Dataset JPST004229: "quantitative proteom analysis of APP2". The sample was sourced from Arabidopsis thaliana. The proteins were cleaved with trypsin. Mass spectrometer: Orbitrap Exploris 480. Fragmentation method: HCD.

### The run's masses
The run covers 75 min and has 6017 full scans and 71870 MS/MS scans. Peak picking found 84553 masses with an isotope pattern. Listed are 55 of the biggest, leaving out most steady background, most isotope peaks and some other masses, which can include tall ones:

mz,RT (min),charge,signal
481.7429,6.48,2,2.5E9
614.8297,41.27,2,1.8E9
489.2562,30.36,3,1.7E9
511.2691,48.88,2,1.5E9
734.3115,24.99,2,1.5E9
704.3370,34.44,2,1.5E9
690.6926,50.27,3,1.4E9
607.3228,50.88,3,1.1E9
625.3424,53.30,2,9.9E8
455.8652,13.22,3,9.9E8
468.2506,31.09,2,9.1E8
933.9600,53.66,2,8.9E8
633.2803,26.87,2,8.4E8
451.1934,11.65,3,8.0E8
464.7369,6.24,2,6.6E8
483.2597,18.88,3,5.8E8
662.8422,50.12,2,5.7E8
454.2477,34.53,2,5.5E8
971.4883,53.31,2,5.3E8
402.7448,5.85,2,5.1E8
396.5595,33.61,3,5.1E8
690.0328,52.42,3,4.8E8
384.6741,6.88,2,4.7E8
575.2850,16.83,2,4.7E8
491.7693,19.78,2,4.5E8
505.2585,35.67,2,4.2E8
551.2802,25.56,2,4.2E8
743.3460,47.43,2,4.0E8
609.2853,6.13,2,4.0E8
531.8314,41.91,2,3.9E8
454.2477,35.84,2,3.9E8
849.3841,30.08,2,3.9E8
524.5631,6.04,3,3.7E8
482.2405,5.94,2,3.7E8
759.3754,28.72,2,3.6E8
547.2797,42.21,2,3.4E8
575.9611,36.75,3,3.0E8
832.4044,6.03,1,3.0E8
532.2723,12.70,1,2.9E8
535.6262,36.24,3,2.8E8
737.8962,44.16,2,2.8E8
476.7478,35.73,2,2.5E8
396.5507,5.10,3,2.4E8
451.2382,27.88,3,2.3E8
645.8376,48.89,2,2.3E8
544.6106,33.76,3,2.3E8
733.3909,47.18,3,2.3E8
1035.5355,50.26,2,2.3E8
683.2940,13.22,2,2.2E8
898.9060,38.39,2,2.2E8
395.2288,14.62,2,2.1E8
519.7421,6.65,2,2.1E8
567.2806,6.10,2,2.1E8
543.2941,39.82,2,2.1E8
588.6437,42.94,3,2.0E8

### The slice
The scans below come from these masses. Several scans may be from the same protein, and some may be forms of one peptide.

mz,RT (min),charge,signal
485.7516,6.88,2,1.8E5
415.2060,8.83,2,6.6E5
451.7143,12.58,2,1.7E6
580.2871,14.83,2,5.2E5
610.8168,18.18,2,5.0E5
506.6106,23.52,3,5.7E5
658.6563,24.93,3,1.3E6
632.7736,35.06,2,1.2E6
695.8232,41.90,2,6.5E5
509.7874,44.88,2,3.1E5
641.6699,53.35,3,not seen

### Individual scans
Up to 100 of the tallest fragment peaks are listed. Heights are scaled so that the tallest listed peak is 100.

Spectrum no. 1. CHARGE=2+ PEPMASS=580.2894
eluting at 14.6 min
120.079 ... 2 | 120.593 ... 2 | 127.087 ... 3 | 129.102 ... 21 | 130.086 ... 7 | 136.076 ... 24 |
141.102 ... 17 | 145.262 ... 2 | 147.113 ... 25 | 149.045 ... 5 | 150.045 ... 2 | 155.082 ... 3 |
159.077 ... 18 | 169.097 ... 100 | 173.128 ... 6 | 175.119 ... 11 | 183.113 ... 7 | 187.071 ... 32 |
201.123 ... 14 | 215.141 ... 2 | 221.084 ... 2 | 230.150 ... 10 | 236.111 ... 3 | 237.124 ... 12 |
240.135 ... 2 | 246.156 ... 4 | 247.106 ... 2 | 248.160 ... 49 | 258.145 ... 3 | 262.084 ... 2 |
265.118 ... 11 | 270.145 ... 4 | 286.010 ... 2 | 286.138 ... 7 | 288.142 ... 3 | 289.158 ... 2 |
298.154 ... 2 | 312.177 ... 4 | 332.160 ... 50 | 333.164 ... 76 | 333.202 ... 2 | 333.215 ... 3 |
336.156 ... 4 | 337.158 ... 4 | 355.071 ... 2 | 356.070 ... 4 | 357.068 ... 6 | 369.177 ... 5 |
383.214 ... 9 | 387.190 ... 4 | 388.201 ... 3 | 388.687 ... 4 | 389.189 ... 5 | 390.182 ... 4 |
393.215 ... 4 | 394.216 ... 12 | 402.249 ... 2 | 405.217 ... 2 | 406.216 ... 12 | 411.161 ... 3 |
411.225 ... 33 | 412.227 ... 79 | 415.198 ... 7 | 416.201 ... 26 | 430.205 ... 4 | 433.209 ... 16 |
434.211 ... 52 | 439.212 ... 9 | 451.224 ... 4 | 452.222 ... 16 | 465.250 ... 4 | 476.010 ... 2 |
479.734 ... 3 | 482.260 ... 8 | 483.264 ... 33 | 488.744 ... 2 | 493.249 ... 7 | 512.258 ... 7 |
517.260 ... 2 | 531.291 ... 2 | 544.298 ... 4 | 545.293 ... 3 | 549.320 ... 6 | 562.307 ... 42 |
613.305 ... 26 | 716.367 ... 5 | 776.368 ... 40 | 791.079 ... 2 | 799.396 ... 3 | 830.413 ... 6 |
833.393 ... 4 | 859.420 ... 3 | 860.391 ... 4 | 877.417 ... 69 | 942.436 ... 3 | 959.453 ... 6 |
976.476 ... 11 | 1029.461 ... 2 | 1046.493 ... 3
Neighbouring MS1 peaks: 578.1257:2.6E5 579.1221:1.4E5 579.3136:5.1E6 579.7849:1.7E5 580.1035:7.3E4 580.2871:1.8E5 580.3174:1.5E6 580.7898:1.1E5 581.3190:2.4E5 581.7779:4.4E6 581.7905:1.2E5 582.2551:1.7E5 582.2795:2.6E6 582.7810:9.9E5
Fragment matches: b2 (201.12); y1 (175.12); b2-H2O (183.11); y7 (830.41); a2 (173.13); y8 (959.45); y6 (716.37); y9 (1046.49); y8-NH3 (942.44); y4 (531.29); y3 (402.25); y2 (289.16); y9-NH3 (1029.46)
Peptide candidates:
1. LSENGQEINR | fairly high

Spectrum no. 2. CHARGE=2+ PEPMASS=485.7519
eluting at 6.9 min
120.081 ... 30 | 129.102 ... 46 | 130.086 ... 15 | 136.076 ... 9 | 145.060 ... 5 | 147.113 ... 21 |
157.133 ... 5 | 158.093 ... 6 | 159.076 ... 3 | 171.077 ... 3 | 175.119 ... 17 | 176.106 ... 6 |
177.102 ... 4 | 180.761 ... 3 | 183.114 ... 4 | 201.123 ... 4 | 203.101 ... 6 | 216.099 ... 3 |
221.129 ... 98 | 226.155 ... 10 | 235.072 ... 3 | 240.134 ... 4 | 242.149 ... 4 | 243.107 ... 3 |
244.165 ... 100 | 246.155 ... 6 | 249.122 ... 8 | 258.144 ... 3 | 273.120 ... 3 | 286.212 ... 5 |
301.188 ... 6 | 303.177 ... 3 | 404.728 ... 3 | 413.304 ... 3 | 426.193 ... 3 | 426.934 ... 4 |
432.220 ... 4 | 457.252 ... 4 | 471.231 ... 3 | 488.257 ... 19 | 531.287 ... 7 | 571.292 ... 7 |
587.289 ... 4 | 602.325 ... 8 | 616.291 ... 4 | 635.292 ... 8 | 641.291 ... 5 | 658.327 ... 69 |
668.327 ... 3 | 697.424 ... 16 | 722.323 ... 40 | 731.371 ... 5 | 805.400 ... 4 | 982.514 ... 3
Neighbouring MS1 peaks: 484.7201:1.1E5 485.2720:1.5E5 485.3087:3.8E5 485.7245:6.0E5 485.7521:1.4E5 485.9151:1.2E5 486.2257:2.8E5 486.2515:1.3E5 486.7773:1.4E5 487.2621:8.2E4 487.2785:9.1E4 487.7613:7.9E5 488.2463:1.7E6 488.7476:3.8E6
Fragment matches: y1 (175.12); y5 (602.33); y4 (531.29); y1-NH3 (158.09); y6 (731.37); y3 (432.22); b2 (240.13); y2 (303.18); b6 (668.33)
Peptide candidates:
1. (-17.03)-QKEAVEQR | fairly high

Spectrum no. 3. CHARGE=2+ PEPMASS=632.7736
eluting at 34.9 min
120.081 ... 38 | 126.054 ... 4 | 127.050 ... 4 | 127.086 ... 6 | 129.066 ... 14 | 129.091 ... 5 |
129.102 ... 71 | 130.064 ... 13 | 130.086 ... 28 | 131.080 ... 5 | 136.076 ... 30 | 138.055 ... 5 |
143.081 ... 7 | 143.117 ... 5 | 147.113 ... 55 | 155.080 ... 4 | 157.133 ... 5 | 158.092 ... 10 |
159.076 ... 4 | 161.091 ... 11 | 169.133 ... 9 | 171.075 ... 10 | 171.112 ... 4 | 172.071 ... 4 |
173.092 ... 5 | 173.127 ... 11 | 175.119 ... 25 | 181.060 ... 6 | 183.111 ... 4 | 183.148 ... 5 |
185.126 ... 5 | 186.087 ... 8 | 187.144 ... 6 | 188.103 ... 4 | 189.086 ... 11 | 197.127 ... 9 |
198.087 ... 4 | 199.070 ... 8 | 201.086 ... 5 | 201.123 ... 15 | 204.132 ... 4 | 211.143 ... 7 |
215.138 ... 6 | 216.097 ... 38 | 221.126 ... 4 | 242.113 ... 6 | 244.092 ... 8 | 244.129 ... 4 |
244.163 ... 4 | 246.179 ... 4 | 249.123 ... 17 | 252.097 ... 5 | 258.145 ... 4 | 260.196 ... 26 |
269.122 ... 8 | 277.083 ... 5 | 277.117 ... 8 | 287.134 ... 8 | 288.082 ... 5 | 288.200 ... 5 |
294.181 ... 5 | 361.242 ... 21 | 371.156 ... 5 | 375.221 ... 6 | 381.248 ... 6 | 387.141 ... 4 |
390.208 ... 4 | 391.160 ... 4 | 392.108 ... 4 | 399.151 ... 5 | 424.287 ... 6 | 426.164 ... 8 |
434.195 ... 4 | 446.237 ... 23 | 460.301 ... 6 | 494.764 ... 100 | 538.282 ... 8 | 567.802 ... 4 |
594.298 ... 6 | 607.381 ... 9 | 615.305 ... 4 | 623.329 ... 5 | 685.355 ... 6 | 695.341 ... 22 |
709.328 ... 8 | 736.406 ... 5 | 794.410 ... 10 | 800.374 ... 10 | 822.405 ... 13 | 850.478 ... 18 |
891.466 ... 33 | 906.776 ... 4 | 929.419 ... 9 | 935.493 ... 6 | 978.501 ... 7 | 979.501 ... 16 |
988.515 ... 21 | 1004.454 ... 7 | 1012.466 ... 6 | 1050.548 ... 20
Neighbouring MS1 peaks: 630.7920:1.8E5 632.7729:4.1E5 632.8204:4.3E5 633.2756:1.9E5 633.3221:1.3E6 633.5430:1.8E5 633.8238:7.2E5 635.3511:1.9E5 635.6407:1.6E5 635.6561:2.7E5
Fragment matches: y1-H2O (129.10); y1 (147.11); immonium F (120.08); immonium Y (136.08); y1-NH3 (130.09); y2 (260.20); a2 (161.09); b2 (189.09); y6 (800.37); b2-H2O (171.08); y7 (929.42); internal DFY (426.16); y4 (538.28); y5 (685.36); y3 (375.22); internal M(+15.99)ED (392.11)
Peptide candidates:
1. STM(+15.99)EDFYDIK | high
Another precursor seems to contribute: FEPPVTAQYGR/2 at m/z 632.82, with y1 (175.12); b2 (277.12); y5 (594.30); y6 (695.34); y7 (794.41); y8 (891.47); y9 (988.52)

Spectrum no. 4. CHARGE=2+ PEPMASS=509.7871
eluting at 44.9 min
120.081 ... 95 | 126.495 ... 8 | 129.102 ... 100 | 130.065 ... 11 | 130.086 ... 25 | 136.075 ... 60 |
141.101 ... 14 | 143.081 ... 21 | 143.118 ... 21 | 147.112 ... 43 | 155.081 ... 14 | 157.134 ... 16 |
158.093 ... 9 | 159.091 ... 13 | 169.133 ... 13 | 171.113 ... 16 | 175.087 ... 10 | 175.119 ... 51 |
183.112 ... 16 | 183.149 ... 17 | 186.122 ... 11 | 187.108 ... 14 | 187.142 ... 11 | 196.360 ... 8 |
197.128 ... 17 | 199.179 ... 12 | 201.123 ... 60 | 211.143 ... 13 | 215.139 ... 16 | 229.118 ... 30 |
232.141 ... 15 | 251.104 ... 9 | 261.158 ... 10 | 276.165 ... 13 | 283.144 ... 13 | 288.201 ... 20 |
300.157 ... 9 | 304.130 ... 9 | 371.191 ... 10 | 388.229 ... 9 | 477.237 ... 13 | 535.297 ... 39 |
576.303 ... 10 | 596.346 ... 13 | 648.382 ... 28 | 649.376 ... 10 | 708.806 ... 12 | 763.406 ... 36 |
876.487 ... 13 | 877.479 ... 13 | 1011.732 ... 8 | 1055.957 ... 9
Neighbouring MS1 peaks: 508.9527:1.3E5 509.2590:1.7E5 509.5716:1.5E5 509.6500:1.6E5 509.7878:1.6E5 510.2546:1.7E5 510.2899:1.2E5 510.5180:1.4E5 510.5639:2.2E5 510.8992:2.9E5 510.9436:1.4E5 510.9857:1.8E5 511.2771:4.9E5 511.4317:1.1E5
Fragment matches: immonium F (120.08); y1 (175.12); y4 (535.30); y6 (763.41); y5 (648.38); b2 (143.08); y7 (876.49); b4 (371.19); internal ALD (300.16); y3 (388.23); y1-NH3 (158.09)
Peptide candidates:
1. AALDIFVNR | high

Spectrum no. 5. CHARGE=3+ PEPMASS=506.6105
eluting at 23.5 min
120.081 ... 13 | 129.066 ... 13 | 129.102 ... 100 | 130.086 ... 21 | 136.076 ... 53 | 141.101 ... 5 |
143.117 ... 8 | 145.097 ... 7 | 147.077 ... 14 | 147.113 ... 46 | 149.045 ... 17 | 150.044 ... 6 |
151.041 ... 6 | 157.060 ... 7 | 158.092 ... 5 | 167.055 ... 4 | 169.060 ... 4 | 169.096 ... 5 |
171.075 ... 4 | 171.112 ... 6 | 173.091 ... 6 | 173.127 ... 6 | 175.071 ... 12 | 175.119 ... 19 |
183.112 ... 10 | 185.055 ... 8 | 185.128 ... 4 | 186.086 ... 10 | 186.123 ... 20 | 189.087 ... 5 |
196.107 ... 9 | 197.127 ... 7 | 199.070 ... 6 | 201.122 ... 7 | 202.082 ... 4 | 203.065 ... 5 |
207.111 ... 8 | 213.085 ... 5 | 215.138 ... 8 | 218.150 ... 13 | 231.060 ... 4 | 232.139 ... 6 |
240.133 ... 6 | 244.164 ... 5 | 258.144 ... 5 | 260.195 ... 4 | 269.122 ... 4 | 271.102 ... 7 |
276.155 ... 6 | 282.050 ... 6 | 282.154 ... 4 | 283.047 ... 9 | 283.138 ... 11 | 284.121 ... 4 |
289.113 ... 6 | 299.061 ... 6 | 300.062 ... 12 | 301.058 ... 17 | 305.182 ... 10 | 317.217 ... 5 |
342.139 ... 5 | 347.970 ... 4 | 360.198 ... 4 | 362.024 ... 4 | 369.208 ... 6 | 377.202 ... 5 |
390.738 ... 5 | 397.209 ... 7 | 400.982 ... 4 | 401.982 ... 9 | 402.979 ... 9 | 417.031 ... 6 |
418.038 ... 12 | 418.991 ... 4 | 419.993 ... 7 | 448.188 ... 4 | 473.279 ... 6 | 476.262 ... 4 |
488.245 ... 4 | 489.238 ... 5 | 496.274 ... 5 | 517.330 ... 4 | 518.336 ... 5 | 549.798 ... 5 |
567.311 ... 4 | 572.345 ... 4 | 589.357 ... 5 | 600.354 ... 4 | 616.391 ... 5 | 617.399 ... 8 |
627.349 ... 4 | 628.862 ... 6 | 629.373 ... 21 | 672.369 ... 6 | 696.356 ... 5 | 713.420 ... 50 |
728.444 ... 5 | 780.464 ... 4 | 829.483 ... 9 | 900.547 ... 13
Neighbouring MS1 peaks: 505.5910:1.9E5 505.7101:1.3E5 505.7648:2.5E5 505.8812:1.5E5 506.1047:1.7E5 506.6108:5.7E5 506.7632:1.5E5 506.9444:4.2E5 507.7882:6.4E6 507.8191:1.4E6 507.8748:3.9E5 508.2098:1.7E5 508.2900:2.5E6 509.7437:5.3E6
Fragment matches: y1-H2O (129.10); y1 (147.11); y1-NH3 (130.09); a2 (147.08); y8 (900.55); b2 (175.07); b2-H2O (157.06); y14++ (672.37); y13++ (628.86); y2 (276.16); y3 (377.20); y2-H2O (258.14); y5 (589.36); y12++ (600.35)
Peptide candidates:
1. SSSGGGGKPTILVTEK | high

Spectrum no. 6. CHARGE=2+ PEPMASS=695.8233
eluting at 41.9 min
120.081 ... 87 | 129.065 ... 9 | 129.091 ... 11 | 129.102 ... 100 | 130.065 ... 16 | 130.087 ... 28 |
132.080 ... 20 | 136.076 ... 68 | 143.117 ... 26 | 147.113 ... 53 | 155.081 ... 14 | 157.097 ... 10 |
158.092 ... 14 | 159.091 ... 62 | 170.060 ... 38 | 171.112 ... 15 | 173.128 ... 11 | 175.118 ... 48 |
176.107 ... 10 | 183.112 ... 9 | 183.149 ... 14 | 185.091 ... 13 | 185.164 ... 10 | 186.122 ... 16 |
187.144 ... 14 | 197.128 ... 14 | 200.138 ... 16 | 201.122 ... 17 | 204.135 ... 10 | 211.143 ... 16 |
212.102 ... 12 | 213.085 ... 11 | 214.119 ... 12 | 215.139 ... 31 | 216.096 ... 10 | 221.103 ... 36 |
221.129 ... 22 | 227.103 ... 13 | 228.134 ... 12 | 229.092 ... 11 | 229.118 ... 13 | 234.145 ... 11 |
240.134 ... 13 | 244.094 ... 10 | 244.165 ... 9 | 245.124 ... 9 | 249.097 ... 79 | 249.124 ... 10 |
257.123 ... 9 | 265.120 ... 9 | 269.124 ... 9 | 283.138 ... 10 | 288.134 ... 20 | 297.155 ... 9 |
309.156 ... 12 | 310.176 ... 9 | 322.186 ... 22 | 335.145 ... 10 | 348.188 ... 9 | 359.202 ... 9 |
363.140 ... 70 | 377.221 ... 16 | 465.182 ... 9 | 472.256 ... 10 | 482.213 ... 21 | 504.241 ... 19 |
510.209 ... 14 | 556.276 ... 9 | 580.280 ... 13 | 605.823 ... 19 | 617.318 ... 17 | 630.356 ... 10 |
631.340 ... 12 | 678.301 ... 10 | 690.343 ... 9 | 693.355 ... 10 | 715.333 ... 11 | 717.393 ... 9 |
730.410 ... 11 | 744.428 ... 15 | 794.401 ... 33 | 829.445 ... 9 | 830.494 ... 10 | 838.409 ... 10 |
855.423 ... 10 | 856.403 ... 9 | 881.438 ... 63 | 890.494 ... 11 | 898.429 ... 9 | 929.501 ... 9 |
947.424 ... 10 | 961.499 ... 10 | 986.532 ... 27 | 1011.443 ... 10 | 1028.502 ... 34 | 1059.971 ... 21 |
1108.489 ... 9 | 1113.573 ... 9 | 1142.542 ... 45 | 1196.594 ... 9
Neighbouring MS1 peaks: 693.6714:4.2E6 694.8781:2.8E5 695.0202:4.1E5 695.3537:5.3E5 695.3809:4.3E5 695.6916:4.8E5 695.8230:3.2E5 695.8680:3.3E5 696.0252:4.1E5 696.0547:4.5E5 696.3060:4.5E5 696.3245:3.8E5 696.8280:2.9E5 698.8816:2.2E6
Fragment matches: immonium F (120.08); b2 (249.10); b3 (363.14); y7 (881.44); y1 (175.12); y9 (1142.54); a2 (221.10); y8 (1028.50); y6 (794.40); y2 (322.19); a4 (482.21); b4 (510.21); y1-NH3 (158.09); y5 (693.36); a3 (335.15)
Peptide candidates:
1. (-17.03)-QHNFSTIEEFR | high

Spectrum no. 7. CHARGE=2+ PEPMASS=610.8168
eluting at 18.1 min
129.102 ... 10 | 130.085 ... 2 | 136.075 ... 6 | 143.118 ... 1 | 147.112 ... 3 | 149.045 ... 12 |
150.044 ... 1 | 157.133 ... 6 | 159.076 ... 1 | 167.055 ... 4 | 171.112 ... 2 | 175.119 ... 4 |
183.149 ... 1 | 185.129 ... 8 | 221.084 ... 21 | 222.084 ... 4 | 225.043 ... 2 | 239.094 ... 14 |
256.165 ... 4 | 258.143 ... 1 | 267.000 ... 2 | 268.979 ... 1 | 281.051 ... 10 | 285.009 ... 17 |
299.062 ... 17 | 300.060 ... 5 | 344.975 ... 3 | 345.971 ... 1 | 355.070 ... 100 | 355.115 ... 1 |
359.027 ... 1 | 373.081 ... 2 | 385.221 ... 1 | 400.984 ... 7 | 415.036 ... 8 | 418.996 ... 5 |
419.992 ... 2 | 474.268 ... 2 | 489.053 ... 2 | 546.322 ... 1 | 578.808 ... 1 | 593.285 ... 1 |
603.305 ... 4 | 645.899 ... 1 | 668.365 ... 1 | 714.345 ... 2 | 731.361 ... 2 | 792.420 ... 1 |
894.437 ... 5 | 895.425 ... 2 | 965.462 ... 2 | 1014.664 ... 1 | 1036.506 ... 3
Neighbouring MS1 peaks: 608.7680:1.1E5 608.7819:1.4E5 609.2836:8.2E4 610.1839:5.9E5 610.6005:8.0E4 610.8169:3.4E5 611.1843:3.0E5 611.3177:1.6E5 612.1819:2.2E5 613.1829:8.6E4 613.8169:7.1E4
Fragment matches: y1-H2O (129.10); b2 (185.13); immonium Y (136.08); a2 (157.13); y7 (894.44); b3 (256.17); y5 (603.31); y9 (1036.51); y1 (147.11); y8 (965.46); y6-NH3 (714.35); y4 (474.27); y1-NH3 (130.09); y6 (731.36); y2-NH3 (258.14); y3-H2O (385.22)
Peptide candidates:
1. LAAAYQEAQQK | high

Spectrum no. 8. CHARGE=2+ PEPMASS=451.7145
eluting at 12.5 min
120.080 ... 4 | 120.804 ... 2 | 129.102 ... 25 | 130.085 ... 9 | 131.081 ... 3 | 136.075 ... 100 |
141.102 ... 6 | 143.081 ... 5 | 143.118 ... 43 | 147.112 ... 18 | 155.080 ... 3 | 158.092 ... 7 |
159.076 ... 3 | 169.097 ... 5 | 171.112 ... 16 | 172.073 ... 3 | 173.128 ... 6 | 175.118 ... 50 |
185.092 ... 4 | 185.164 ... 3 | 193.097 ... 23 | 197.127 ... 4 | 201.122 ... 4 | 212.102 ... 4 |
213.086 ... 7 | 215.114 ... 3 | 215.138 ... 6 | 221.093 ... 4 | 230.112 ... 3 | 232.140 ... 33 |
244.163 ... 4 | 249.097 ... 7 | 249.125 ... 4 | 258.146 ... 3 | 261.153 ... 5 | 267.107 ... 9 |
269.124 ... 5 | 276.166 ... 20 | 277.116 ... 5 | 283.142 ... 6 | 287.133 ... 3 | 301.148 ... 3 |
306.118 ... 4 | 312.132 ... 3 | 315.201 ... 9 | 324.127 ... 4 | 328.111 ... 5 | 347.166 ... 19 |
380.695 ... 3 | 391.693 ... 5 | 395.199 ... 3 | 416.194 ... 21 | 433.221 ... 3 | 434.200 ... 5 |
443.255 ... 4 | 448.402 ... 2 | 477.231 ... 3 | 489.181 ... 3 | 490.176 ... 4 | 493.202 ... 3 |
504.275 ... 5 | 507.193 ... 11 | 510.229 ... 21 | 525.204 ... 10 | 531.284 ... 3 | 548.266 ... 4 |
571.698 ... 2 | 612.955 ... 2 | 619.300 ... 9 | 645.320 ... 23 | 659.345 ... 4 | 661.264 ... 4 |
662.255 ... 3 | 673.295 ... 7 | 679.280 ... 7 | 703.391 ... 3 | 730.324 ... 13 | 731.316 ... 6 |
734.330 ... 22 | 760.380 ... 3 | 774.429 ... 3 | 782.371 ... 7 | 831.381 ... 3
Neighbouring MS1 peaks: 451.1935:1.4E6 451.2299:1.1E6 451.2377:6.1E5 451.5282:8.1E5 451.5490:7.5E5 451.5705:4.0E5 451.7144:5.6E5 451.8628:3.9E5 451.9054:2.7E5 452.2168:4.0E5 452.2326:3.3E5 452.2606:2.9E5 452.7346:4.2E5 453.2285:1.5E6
Fragment matches: y1 (175.12); y6 (734.33); y7++ (416.19); y2 (276.17); y5 (619.30); y1-NH3 (158.09); a2 (141.10); internal PDD (328.11); b2 (169.10); y4 (504.28); y7 (831.38); y5-H2O++ (301.15)
Peptide candidates:
1. APDDLDTR | high
Another precursor seems to contribute: EHGNSPGYYDGR/3 at m/z 451.19, with y2 (232.14); b2 (267.11); b3 (324.13); y3 (347.17); y4 (510.23); b5 (525.20); y5 (673.30); b7 (679.28)

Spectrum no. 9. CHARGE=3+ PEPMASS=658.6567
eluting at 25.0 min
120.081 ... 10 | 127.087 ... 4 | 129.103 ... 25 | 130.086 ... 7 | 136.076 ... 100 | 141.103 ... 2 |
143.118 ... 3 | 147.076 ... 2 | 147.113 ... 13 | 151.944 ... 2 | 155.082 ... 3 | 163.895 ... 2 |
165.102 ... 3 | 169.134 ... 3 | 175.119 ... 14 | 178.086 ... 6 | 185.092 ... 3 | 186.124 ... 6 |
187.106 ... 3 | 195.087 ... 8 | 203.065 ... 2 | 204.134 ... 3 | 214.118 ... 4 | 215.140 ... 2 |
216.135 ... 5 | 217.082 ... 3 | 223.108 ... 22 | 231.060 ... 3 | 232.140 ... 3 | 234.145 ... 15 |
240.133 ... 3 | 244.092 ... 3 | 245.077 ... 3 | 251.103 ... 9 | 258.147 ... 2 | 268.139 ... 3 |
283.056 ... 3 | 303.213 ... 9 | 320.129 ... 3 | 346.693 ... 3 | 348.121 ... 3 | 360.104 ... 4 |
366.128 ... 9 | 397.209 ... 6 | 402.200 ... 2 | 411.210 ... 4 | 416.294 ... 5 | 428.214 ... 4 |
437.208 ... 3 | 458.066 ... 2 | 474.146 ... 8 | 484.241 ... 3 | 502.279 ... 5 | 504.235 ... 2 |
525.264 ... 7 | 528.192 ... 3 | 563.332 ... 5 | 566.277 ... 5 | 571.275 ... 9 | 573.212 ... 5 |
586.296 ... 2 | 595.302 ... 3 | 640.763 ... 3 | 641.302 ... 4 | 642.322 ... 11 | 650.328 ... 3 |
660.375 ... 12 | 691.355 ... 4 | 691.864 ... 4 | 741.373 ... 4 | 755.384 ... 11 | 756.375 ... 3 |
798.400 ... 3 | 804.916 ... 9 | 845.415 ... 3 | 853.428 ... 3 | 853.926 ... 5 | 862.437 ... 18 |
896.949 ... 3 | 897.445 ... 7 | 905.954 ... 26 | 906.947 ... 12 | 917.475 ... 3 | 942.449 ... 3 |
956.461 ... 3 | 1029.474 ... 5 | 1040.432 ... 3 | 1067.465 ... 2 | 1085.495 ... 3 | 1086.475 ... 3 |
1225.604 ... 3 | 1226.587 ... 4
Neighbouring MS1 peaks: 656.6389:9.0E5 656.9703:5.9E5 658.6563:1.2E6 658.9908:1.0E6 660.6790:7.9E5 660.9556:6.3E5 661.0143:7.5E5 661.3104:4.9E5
Fragment matches: immonium Y (136.08); y18++ (905.95); y1-H2O (129.10); a2 (223.11); y17++ (862.44); y2 (234.15); y1 (147.11); y15++ (755.38); y6 (642.32); b3 (366.13); b2 (251.10); y5 (571.28); y16++ (804.92); y1-NH3 (130.09); y18-NH3++ (897.45); y3 (397.21); y17-NH3++ (853.93); y2-H2O (216.14); y11 (1029.47); internal PVSGS (428.21); y14++ (691.36); y7 (741.37); y10 (942.45); y18-H2O++ (896.95); b3-H2O (348.12); y17-H2O++ (853.43); internal VAS-H2O (240.13); y13 (1225.60); internal VS (187.11); y8 (798.40); y4 (484.24); internal SD (203.07); internal VAS (258.15)
Peptide candidates:
1. YSDVQRPVSGSGVASSYSK | high

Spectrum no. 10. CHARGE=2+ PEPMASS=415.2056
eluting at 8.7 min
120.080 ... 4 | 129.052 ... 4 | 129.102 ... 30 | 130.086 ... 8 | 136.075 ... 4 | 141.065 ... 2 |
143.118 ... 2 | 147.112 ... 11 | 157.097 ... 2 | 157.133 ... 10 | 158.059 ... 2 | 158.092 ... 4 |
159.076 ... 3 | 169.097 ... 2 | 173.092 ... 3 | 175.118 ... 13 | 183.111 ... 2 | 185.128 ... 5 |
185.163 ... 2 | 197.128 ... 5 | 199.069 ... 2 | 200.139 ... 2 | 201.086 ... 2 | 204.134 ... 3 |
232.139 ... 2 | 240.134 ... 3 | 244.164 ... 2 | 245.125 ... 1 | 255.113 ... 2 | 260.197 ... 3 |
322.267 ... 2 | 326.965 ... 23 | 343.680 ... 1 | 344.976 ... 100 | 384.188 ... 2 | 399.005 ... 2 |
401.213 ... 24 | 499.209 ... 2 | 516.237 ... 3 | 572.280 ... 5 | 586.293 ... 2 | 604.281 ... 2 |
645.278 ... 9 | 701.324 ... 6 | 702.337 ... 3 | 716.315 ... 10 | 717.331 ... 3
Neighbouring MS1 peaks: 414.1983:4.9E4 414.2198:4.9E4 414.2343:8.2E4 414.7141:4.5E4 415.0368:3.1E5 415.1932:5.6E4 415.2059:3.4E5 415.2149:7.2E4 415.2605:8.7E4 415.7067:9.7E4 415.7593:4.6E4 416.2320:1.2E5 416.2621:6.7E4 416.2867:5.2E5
Fragment matches: y3 (401.21); y1 (175.12); y6 (716.32); a2 (157.13); y5 (645.28); b2 (185.13); y1-NH3 (158.09); y4 (516.24); y3-NH3 (384.19); y4-NH3 (499.21)
Peptide candidates:
1. LAEDPER | high

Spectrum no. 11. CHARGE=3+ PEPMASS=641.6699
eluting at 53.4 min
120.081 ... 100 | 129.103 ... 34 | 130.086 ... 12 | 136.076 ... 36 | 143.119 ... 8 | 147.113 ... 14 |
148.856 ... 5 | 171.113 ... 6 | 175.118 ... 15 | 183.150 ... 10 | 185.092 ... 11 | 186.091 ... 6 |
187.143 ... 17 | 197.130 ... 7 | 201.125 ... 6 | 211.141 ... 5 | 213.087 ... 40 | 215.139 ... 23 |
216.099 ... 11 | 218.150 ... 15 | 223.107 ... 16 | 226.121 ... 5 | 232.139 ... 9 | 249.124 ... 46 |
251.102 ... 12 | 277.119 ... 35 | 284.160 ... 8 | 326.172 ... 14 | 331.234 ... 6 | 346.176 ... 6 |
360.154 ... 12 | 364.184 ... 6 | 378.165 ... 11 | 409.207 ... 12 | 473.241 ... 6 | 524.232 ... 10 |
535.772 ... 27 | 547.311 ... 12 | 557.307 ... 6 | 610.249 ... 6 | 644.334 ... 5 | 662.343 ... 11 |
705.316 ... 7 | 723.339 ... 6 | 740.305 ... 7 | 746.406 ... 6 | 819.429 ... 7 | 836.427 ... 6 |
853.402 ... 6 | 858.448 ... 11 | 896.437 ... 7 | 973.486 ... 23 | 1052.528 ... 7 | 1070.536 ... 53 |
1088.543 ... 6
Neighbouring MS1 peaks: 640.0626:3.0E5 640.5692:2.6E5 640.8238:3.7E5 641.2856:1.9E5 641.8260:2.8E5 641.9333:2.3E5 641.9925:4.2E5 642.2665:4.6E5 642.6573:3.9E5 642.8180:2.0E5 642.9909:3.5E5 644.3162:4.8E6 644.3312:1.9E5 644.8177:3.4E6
Fragment matches: no assignments
Peptide candidates: unassigned

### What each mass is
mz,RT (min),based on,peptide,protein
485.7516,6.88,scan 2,(-17.03)-QKEAVEQR,PYD1
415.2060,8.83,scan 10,LAEDPER,PTAC14
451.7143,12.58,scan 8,APDDLDTR,PGDH3
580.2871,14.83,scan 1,LSENGQEINR,FATA2
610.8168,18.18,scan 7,LAAAYQEAQQK,ECT2
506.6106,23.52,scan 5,SSSGGGGKPTILVTEK,PGDH3
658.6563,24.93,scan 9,YSDVQRPVSGSGVASSYSK,ECT2
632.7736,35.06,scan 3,STM(+15.99)EDFYDIK,At5g53140
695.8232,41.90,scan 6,(-17.03)-QHNFSTIEEFR,PYD1
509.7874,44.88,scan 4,AALDIFVNR,hypothetical protein (A0A7G2FCP9)
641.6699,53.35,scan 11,unlabelled,-

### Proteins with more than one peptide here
- Scans 2 and 6: 2 peptides of Dihydropyrimidine dehydrogenase (NADP(+)), chloroplastic (PYD1, Q9LVI9). These scans cover residues 364-374 and 391-398 of its 426 residues.
- Scans 5 and 8: 2 peptides of D-3-phosphoglycerate dehydrogenase 3, chloroplastic (PGDH3, Q9LT69). These scans cover residues 39-54 and 406-413 of its 588 residues.
- Scans 7 and 9: 2 peptides of YTH domain-containing protein ECT2 (ECT2, Q9LJE5). These scans cover residues 260-278 and 474-484 of its 667 residues.